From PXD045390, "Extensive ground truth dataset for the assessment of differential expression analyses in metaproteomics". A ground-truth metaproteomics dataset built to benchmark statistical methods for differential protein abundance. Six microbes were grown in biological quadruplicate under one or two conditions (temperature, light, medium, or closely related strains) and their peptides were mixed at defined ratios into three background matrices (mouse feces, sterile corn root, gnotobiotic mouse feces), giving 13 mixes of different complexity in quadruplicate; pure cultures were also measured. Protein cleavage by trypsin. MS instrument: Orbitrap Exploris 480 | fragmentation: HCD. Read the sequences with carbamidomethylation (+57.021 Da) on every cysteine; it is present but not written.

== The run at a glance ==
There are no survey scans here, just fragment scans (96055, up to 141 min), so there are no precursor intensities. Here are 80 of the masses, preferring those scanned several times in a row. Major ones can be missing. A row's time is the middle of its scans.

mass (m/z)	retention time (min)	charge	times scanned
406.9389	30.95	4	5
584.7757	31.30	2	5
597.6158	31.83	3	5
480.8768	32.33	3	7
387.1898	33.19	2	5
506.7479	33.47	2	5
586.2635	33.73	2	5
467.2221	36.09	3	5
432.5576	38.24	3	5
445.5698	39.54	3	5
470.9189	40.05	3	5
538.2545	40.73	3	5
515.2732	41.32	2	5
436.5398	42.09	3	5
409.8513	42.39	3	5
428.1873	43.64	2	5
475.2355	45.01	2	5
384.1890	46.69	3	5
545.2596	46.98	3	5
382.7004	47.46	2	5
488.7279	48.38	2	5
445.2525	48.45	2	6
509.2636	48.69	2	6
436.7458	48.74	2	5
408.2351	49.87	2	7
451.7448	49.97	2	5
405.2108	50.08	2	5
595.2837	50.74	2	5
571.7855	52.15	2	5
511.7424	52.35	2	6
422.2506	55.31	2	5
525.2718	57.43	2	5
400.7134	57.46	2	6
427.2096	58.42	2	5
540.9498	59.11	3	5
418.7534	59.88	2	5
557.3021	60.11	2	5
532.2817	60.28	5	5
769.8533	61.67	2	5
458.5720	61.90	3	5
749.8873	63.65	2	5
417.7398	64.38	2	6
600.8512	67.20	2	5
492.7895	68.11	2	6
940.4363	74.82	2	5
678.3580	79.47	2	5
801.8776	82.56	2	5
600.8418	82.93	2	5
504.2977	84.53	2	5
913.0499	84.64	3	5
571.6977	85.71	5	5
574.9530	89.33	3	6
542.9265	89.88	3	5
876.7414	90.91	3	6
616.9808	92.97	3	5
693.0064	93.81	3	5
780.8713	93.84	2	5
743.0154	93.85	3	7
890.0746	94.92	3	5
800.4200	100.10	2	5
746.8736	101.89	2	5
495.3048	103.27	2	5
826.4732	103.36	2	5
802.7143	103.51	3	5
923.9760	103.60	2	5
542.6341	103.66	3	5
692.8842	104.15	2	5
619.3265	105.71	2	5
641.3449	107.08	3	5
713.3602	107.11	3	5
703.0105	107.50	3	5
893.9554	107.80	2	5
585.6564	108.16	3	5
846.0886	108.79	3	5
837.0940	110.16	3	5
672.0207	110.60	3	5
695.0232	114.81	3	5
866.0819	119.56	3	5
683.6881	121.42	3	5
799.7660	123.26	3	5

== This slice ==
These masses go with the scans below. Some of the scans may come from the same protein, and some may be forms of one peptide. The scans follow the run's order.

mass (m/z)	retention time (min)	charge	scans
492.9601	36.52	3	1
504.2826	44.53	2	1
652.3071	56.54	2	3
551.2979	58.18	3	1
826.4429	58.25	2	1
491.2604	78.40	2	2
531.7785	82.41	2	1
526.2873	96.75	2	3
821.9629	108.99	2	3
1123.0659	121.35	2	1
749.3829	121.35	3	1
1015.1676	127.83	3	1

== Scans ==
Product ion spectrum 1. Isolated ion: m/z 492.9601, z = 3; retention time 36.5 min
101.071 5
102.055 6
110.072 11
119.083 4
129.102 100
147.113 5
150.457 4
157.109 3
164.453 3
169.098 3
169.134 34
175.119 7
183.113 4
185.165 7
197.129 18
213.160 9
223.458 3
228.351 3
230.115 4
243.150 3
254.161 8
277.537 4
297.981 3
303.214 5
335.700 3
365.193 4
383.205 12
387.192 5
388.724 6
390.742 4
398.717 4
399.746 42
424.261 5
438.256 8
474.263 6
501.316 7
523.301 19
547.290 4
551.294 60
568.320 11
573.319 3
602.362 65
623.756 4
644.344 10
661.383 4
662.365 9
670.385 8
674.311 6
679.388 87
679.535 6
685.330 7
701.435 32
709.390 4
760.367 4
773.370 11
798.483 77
Peaks accounted for: none made
Putative IDs: unassigned

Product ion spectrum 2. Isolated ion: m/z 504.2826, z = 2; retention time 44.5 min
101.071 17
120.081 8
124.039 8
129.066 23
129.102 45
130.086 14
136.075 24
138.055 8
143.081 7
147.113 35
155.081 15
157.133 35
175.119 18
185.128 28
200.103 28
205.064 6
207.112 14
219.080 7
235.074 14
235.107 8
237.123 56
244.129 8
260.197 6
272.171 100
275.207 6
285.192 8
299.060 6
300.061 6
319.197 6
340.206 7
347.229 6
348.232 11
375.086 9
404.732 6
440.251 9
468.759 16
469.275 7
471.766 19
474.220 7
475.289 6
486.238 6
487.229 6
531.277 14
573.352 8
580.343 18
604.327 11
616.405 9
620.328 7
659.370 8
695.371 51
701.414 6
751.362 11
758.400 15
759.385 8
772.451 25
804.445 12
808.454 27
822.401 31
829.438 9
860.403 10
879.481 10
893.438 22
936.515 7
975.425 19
Peaks accounted for:
y1+ +K: 147.113
y2+ +K: 275.207
y5+ +SAF: 580.343
y6+ +D: 695.371
y7+ +L: 808.454
y7++: 404.732
y8++ +A: 440.251
y9+ +G: 936.515
y9++: 468.759
b2+ +AG: 129.066
b3+ +A: 200.103
y1-H2O+: 129.102
y1-NH3+: 130.086
a2+: 101.071
imm(F): 120.081
Putative IDs:
#1 AGALDSAFKK, 0.99
Source protein: Dehydrogenase (pRL90273, Q1M8G9, Rhizobium johnstonii)
Likely interfering peptide: IAAM[Oxidation]ESAGIK/2 at m/z 503.76, with b2+ 185.128, y2+ 260.197, y5+ 475.289, y6+ 604.327, y7+ 751.362, y8+ 822.401, y9+ 893.438

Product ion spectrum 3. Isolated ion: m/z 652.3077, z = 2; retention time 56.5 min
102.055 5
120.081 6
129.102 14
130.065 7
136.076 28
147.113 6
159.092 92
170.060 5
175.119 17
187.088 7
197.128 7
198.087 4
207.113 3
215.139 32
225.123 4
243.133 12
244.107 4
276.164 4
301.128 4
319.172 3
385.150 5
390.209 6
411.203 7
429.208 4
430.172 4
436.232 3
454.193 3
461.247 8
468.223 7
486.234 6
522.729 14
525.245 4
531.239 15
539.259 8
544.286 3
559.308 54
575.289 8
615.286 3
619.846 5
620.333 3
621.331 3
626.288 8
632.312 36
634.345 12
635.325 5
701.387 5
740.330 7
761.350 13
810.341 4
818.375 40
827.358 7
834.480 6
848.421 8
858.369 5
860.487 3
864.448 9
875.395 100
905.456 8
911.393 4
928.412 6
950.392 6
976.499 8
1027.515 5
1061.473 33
Peaks accounted for:
y1+ +R: 175.119
y2+ +T: 276.164
y3+ +N: 390.209
y4+ +A: 461.247
y5+ +N: 575.289
y6+ +G: 632.312
y7+ +E: 761.350
y8+ +G: 818.375
y9+ +G: 875.395
y10+ +W: 1061.473
y10++: 531.239
b2+ +EL: 243.133
b3+ +W: 429.208
b4+ +G: 486.234
y6-NH3+: 615.286
y9-NH3+: 858.369
y10-NH3++: 522.729
b2-H2O+: 225.123
b3-H2O+: 411.203
b4-H2O+: 468.223
b5-H2O+: 525.245
a1+: 102.055
a2+: 215.139
internal-WG: 244.107
internal-WGG: 301.128
internal-WGGE: 430.172
imm(W): 159.092
Putative IDs:
#1 ELWGGEGNANTR, 0.99
Source protein: Dehydrogenase (pRL90273, Q1M8G9, Rhizobium johnstonii)

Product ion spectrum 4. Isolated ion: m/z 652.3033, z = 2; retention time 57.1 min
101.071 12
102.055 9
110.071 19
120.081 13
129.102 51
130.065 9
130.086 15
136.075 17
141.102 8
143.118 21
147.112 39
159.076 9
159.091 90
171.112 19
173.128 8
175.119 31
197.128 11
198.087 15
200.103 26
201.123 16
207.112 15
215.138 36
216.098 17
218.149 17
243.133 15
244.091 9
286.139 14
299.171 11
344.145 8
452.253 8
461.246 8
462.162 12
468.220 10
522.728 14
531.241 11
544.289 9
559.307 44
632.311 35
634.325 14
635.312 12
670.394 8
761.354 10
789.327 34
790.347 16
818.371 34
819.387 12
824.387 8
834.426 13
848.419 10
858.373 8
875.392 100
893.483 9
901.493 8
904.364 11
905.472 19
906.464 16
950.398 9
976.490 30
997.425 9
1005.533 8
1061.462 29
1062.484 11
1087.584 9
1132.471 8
The same precursor as scan 3. The peaks in common include scan 3's y1+, y4+, y6+, y7+, y8+, y9+, y10+ and y10++.
Peaks accounted for:
y1+ +R: 175.119
y4+ +ANT: 461.246
y6+ +GN: 632.311
y7+ +E: 761.354
y8+ +G: 818.371
y9+ +G: 875.392
y10+ +W: 1061.462
y10++: 531.241
b2+ +EL: 243.133
y9-NH3+: 858.373
y10-NH3++: 522.728
b4-H2O+: 468.220
a1+: 102.055
a2+: 215.138
internal-GGE: 244.091
imm(W): 159.091
Putative IDs:
#1 ELWGGEGNANTR, 0.99
Source protein: Dehydrogenase (pRL90273, Q1M8G9, Rhizobium johnstonii)

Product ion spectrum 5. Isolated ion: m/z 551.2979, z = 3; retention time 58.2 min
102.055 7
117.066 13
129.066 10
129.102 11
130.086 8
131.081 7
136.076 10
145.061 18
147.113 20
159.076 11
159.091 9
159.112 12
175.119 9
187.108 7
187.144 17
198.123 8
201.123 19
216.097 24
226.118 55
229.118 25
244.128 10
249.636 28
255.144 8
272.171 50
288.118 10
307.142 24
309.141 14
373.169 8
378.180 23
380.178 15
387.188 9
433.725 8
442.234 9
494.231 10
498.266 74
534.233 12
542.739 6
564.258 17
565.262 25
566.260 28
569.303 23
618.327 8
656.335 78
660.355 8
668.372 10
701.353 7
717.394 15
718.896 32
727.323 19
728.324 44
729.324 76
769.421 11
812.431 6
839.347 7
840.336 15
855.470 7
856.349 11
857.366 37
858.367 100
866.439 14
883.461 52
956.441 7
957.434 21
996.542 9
Peaks accounted for:
y1+ +R: 175.119
y2+ +P: 272.171
y4+ +PE: 498.266
y4++: 249.636
y5+ +A: 569.303
y6+ +S: 656.335
y7+ +I: 769.421
y12++: 668.372
y13++ +T: 718.896
b2+ +TN: 216.097
b7+: 812.431
b8+ +A: 883.461
b8++: 442.234
b9+ +I: 996.542
y2-NH3+: 255.144
b8-NH3+: 866.439
b8-NH3++: 433.725
a8+: 855.470
imm(E): 102.055
Putative IDs:
#1 TNTERPLAISAPEPR, 0.99
Source protein: Dehydrogenase (pRL90273, Q1M8G9, Rhizobium johnstonii)
Likely interfering peptide: GSVEYWACK/2 at m/z 550.25, with b2+ 145.061, y1+ 147.113, b3+ 244.128, y2+ 307.142, b4+ 373.169, y3+ 378.180, y4+ 564.258, y5+ 727.323

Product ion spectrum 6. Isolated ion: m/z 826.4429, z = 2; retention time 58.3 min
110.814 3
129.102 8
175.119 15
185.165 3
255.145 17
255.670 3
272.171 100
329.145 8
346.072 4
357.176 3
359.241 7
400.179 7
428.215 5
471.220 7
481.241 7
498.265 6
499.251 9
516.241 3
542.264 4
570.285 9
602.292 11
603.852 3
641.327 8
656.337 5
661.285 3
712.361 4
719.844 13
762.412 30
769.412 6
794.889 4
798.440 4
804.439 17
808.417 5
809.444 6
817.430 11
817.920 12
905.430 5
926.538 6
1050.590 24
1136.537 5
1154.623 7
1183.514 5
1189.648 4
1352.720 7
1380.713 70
The same neutral mass as scan 5, at another charge and at about the same time. Recurring here: that scan's y1+, y2+, y4+, y6+ and y7+.
Peaks accounted for:
y1+ +R: 175.119
y2+ +P: 272.171
y4+ +PE: 498.265
y6+ +SA: 656.337
y7+ +I: 769.412
y10+ +PLA: 1050.590
y11++ +R: 603.852
b5+: 602.292
b11+: 1154.623
b13+ +PE: 1380.713
y2-NH3+: 255.145
y4-NH3+: 481.241
y11-NH3+: 1189.648
a13+: 1352.720
prec-H2O++: 817.430
prec-NH3++: 817.920
Putative IDs:
#1 TNTERPLAISAPEPR, 0.99
Source protein: Dehydrogenase (pRL90273, Q1M8G9, Rhizobium johnstonii)

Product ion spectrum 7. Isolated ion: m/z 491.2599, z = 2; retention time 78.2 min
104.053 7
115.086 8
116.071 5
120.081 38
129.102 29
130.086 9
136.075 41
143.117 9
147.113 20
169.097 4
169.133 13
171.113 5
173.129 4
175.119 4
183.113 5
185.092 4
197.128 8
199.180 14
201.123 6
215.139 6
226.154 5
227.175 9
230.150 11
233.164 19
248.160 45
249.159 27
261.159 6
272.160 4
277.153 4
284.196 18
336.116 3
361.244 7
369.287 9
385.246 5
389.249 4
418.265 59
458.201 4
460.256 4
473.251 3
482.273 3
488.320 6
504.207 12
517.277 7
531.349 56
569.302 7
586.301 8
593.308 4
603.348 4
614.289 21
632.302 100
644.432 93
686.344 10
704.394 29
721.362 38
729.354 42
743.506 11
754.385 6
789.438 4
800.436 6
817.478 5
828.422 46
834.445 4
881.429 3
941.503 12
Peaks accounted for:
y1+ +R: 175.119
y5+: 593.308
y7+ +GA: 721.362
y8+ +L: 834.445
b2+ +FL: 261.159
a2+: 233.164
imm(F): 120.081
Putative IDs:
#1 FLGAEAFAR, 0.90
Source protein: Dehydrogenase (pRL90273, Q1M8G9, Rhizobium johnstonii)
Likely interfering peptide: KPAYGDPVLLGITK/3 at m/z 491.29, with y1+ 147.113, b2+ 226.154, y2+ 248.160, y3+ 361.244, y4+ 418.265, b4+ 460.256, b5+ 517.277, y5+ 531.349, b6+ 632.302, y6+ 644.432, b7+ 729.354, y7+ 743.506, b8+ 828.422, b9+ 941.503

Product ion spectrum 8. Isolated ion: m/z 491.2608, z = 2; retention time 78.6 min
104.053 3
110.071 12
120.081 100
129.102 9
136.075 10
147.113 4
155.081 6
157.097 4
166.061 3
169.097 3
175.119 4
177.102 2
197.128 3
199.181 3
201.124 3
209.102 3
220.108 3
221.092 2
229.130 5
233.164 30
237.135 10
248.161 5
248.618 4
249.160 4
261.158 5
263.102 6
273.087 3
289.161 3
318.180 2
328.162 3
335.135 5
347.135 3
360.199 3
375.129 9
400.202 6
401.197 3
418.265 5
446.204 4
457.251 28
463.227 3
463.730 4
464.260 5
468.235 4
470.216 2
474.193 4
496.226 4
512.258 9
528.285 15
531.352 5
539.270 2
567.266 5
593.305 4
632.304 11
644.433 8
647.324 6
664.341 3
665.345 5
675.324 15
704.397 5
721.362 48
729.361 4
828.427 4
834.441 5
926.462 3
The same precursor as scan 7 and at about the same time. The peaks in common include scan 7's b2+, y1+, y5+, y7+ and y8+.
Peaks accounted for:
y1+ +R: 175.119
y4+ +AFA: 464.260
y5+ +E: 593.305
y6+ +A: 664.341
y7+ +G: 721.362
y8+ +L: 834.441
b2+ +FL: 261.158
b3+ +G: 318.180
y2-NH3+: 229.130
y6-NH3+: 647.324
a2+: 233.164
imm(F): 120.081
Putative IDs:
#1 FLGAEAFAR, 0.99
Source protein: Dehydrogenase (pRL90273, Q1M8G9, Rhizobium johnstonii)
Likely interfering peptide: VHYAGFFDPGFGHAPAGGR/4 at m/z 490.73, with b2+ 237.135, y3+ 289.161, y4+ 360.199, y5+ 457.251, y6+ 528.285, y7+ 665.345, b6+ 675.324, y10+ 926.462

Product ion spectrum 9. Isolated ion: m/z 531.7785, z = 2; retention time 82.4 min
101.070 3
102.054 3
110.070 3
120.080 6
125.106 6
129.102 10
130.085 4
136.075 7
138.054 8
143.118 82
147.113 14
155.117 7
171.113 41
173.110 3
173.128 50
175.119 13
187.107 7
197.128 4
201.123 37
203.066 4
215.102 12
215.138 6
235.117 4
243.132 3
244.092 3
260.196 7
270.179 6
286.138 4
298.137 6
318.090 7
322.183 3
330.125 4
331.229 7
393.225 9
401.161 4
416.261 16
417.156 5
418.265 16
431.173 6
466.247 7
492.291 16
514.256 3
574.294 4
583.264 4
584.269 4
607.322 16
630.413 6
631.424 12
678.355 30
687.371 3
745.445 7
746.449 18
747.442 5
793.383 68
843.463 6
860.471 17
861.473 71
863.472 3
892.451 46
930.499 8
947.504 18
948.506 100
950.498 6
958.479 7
Peaks accounted for:
y1+ +R: 175.119
y2+ +F: 322.183
y3+ +A: 393.225
y4+ +V: 492.291
y5+ +D: 607.322
y6+ +A: 678.355
y7+ +D: 793.383
y8+ +V: 892.451
b2+ +GI: 171.113
b3+ +V: 270.179
a2+: 143.118
internal-VDA: 286.138
imm(F): 120.080
Putative IDs:
#1 GIVDADVAFR, 0.90
Source protein: Dehydrogenase (pRL90273, Q1M8G9, Rhizobium johnstonii)

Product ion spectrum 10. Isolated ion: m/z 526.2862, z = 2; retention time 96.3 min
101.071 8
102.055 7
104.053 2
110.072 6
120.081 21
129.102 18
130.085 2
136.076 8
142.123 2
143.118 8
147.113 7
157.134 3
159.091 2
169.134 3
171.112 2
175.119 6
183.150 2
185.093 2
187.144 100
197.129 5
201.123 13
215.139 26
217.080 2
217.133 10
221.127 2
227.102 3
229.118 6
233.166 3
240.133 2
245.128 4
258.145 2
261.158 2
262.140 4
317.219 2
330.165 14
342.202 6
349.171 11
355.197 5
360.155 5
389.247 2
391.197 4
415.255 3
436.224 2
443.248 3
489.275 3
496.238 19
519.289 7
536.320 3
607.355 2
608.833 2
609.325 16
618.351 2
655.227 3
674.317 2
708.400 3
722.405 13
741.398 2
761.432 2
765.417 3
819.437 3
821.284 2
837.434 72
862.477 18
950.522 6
Peaks accounted for:
y1+ +K: 147.113
y2+ +D: 262.140
y3+ +S: 349.171
y4+ +F: 496.238
y5+ +I: 609.325
y6+ +L: 722.405
y7+ +D: 837.434
y8+ +L: 950.522
b2+ +TL: 215.139
b3+ +D: 330.165
b4+ +L: 443.248
y1-H2O+: 129.102
y1-NH3+: 130.085
b2-H2O+: 197.129
a2+: 187.144
a4+: 415.255
internal-LD-CO: 201.123
internal-LD: 229.118
internal-IF-CO: 233.166
internal-IF: 261.158
internal-LDL: 342.202
imm(F): 120.081
Putative IDs:
#1 TLDLIFSDK, 0.99
Source protein: Dehydrogenase (pRL90273, Q1M8G9, Rhizobium johnstonii)

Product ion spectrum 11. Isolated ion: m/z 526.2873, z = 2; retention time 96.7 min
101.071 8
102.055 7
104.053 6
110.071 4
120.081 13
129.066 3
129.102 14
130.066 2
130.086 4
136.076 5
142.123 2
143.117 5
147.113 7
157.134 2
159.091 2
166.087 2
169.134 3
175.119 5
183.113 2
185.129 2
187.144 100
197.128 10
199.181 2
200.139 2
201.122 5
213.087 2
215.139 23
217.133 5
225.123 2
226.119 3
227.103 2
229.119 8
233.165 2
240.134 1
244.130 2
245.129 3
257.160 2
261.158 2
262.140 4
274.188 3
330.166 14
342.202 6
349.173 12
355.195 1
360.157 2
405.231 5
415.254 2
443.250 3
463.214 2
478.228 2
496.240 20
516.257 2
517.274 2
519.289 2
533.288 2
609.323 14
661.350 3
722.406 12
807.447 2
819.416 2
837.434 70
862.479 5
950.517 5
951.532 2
Same precursor as scan 10 and at about the same time. The peaks in common include that scan's y1+, y2+, y3+, y4+, y5+, y6+, y7+ and y8+.
Peaks accounted for:
y1+ +K: 147.113
y2+ +D: 262.140
y3+ +S: 349.173
y4+ +F: 496.240
y5+ +I: 609.323
y6+ +L: 722.406
y7+ +D: 837.434
y8+ +L: 950.517
b2+ +TL: 215.139
b3+ +D: 330.166
b4+ +L: 443.250
y1-H2O+: 129.102
y1-NH3+: 130.086
y2-H2O+: 244.130
y4-H2O+: 478.228
y7-H2O+: 819.416
b2-H2O+: 197.128
a2+: 187.144
a4+: 415.254
internal-LD-CO: 201.122
internal-LD: 229.119
internal-IF-CO: 233.165
internal-IF: 261.158
internal-LDL: 342.202
imm(F): 120.081
Putative IDs:
#1 TLDLIFSDK, 0.99
Source protein: Dehydrogenase (pRL90273, Q1M8G9, Rhizobium johnstonii)

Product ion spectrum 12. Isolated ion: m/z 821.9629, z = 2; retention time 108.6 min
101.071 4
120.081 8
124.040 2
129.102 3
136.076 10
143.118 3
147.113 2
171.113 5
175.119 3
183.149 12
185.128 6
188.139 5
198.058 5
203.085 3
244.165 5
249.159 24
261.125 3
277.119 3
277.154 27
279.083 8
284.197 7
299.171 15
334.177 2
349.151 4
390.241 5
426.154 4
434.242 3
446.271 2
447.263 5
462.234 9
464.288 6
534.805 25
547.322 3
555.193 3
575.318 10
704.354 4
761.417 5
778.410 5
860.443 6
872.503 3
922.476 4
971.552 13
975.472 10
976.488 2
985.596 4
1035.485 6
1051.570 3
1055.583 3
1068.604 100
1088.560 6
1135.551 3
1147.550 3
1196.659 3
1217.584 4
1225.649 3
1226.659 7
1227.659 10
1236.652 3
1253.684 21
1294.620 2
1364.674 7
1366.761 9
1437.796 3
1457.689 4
Peaks accounted for:
y1+ +R: 175.119
y4+ +TLG: 446.271
y7+ +SVE: 761.417
y9+ +PL: 971.552
y10++ +P: 534.805
y11+ +Q: 1196.659
y12+ +G: 1253.684
y13+ +I: 1366.761
b2+ +YI: 277.154
b3+ +I: 390.241
b4+ +G: 447.263
b5+ +Q: 575.318
b10+: 1068.604
y12-NH3+: 1236.652
b10-NH3+: 1051.570
a2+: 249.159
a5+: 547.322
internal-IG-CO: 143.118
internal-IG: 171.113
internal-IIG: 284.197
internal-IGQ: 299.171
imm(Q): 101.071
imm(Y): 136.076
Putative IDs:
#1 YIIGQPPLSVETLGR, 0.99
Source protein: Dehydrogenase (pRL90273, Q1M8G9, Rhizobium johnstonii)

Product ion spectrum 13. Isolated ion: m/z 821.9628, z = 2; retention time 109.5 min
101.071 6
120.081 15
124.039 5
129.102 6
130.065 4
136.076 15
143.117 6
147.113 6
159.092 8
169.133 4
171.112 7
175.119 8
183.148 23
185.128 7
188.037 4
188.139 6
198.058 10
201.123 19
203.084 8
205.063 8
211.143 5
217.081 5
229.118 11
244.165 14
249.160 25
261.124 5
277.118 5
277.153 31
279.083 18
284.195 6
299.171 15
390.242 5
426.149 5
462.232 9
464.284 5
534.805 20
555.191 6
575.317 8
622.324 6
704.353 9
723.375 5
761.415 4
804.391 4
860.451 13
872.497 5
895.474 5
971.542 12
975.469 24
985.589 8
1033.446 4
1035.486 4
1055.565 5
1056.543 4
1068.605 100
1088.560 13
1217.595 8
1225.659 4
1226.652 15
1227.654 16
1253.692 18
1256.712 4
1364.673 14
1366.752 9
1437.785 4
The same precursor as scan 12. Shared peaks include scan 12's b5+, b10+, y1+, y7+, y9+, y10++, y12+ and y13+.
Peaks accounted for:
y1+ +R: 175.119
y7+: 761.415
y9+ +PL: 971.542
y10++ +P: 534.805
y12+ +GQ: 1253.692
y13+ +I: 1366.752
b2+ +YI: 277.153
b3+ +I: 390.242
b5+ +GQ: 575.317
b10+: 1068.605
a2+: 249.160
internal-IIG: 284.195
internal-IGQ: 299.171
imm(Q): 101.071
imm(Y): 136.076
Putative IDs:
#1 YIIGQPPLSVETLGR, 0.99
Source protein: Dehydrogenase (pRL90273, Q1M8G9, Rhizobium johnstonii)

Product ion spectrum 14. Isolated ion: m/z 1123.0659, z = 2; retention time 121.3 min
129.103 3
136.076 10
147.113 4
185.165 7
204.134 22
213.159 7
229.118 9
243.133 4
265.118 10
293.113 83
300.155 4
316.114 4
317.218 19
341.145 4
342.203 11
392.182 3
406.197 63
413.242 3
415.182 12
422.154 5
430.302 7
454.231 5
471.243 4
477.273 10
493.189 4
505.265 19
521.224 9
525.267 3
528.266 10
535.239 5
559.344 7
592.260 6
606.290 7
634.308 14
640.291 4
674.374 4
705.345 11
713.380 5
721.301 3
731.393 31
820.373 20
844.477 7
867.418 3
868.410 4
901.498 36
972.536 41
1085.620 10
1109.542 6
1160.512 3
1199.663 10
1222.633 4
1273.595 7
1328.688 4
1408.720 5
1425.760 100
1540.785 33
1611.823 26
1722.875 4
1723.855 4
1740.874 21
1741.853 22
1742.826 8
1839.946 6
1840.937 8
Peaks accounted for:
y1+ +K: 147.113
y2+ +G: 204.134
y3+ +L: 317.218
y4+ +I: 430.302
y5+ +E: 559.344
y6+ +D: 674.374
y7+ +G: 731.393
y8+ +L: 844.477
y9+ +G: 901.498
y10+ +A: 972.536
y11+ +I: 1085.620
y12+ +N: 1199.663
y14+ +PE: 1425.760
y14++: 713.380
y15+ +D: 1540.785
y16+ +A: 1611.823
y17+ +E: 1740.874
y18+ +V: 1839.946
b2+ +YE: 293.113
b3+ +I: 406.197
b4+ +V: 505.265
b5+ +E: 634.308
b6+ +A: 705.345
b7+ +D: 820.373
b10+ +PEN: 1160.512
b11+ +I: 1273.595
y1-H2O+: 129.103
y14-NH3+: 1408.720
a2+: 265.118
a4+: 477.273
internal-IV-CO: 185.165
internal-IV: 213.159
internal-VE: 229.118
internal-EI: 243.133
internal-VEA: 300.155
internal-EAD: 316.114
internal-PEN: 341.145
internal-EIV: 342.203
internal-IVEA: 413.242
internal-VEAD: 415.182
internal-PENI: 454.231
internal-EIVE: 471.243
internal-PENIA: 525.267
imm(Y): 136.076
y18+ iso1: 1840.937
Putative IDs:
#1 YEIVEADPENIAGLGDEILGK, 0.99
Source protein: Dehydrogenase (pRL90273, Q1M8G9, Rhizobium johnstonii)

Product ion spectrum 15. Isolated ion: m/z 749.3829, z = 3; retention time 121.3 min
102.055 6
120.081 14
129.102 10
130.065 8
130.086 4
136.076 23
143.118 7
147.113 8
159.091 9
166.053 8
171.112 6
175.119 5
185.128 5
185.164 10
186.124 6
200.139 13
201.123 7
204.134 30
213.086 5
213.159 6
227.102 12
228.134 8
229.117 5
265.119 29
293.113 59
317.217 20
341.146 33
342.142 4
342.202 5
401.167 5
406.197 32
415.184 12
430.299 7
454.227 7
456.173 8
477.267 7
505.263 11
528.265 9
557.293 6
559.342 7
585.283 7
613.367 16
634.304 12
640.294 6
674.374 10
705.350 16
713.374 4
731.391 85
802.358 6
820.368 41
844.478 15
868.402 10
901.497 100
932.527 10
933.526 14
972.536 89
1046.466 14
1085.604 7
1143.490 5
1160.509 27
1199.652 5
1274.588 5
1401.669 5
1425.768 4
Peaks accounted for:
y1+ +K: 147.113
y2+ +G: 204.134
y3+ +L: 317.217
y4+ +I: 430.299
y5+ +E: 559.342
y6+ +D: 674.374
y7+ +G: 731.391
y8+ +L: 844.478
y9+ +G: 901.497
y10+ +A: 972.536
y11+ +I: 1085.604
y12+ +N: 1199.652
y14+ +PE: 1425.768
y14++: 713.374
b2+ +YE: 293.113
b3+ +I: 406.197
b4+ +V: 505.263
b5+ +E: 634.304
b6+ +A: 705.350
b7+ +D: 820.368
b9+ +PE: 1046.466
b10+ +N: 1160.509
b13+ +IAG: 1401.669
y1-H2O+: 129.102
y1-NH3+: 130.086
y2-H2O+: 186.124
b7-H2O+: 802.358
b10-NH3+: 1143.490
a2+: 265.119
a4+: 477.267
internal-GL-CO: 143.118
internal-GL: 171.112
internal-IA: 185.128
internal-IV-CO: 185.164
internal-NI-CO: 200.139
internal-VE-CO: 201.123
internal-DP: 213.086
internal-IV: 213.159
internal-PE: 227.102
internal-NI: 228.134
internal-VE: 229.117
internal-PEN: 341.146
internal-EIV: 342.202
internal-VEAD: 415.184
internal-PENI: 454.227
internal-DPEN: 456.173
imm(E): 102.055
imm(Y): 136.076
Putative IDs:
#1 YEIVEADPENIAGLGDEILGK selected as M+1, 0.99
Source protein: Dehydrogenase (pRL90273, Q1M8G9, Rhizobium johnstonii)

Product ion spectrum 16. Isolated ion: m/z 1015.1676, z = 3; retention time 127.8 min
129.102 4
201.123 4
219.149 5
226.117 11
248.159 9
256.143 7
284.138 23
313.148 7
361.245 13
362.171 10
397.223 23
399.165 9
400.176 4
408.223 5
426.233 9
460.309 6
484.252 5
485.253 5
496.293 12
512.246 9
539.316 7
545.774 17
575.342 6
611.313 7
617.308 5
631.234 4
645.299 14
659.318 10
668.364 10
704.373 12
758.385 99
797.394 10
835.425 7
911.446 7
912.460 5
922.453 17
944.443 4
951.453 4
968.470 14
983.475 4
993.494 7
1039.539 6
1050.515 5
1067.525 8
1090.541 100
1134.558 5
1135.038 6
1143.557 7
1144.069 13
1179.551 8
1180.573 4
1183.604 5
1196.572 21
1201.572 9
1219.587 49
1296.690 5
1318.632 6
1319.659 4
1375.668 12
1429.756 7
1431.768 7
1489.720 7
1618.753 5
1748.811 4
Peaks accounted for:
y2+ +TK: 248.159
y3+ +L: 361.245
y4+ +V: 460.309
y5+ +D: 575.342
y6+ +E: 704.373
y7+ +M: 835.425
y8+ +S: 922.453
y9+ +A: 993.494
y10+ +P: 1090.541
y10++: 545.774
y11+ +E: 1219.587
y12+ +V: 1318.632
y13+ +G: 1375.668
y14+ +N: 1489.720
y15+ +E: 1618.753
y21++: 1143.557
b3+ +VFD: 362.171
b5+ +PW: 645.299
b6+ +L: 758.385
b10+: 1183.604
b11+ +L: 1296.690
y1-H2O+: 129.102
y11-H2O+: 1201.572
y21-H2O++: 1134.558
y21-NH3++: 1135.038
a2+: 219.149
a5+: 617.308
internal-SI: 201.123
internal-PQ: 226.117
internal-PW-CO: 256.143
internal-PW: 284.138
internal-PQS: 313.148
internal-PWL: 397.223
internal-DPW: 399.165
internal-LPQS: 426.233
internal-DPWL: 512.246
internal-PQSIL: 539.316
internal-PASMED: 631.234
Putative IDs:
#1 VFDPWLPQSILEENGVEPASMEDVLTK, 0.99
Source protein: Dehydrogenase (pRL90273, Q1M8G9, Rhizobium johnstonii)

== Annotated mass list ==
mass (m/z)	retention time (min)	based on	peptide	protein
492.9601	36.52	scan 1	unknown	-
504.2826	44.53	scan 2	AGALDSAFKK	Dehydrogenase (Q1M8G9)
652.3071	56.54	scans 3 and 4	ELWGGEGNANTR	Dehydrogenase (Q1M8G9)
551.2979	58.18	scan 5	TNTERPLAISAPEPR	Dehydrogenase (Q1M8G9)
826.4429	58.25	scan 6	TNTERPLAISAPEPR	Dehydrogenase (Q1M8G9)
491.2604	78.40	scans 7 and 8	FLGAEAFAR	Dehydrogenase (Q1M8G9)
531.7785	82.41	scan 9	GIVDADVAFR	Dehydrogenase (Q1M8G9)
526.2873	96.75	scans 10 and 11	TLDLIFSDK	Dehydrogenase (Q1M8G9)
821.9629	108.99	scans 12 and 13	YIIGQPPLSVETLGR	Dehydrogenase (Q1M8G9)
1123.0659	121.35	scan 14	YEIVEADPENIAGLGDEILGK	Dehydrogenase (Q1M8G9)
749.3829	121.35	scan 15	YEIVEADPENIAGLGDEILGK selected as M+1	Dehydrogenase (Q1M8G9)
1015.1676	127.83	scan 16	VFDPWLPQSILEENGVEPASMEDVLTK	Dehydrogenase (Q1M8G9)

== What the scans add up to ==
- Scans 2, 3, 4, 5, 6, 7, 8, 9, 10, 11, 12, 13, 14, 15 and 16: 9 peptides of Dehydrogenase (pRL90273, Q1M8G9, Rhizobium johnstonii). These scans cover residues 7-30, 39-59, 62-76, 131-140, 144-155, 187-213, 230-238 and 299-308 of its 348 residues.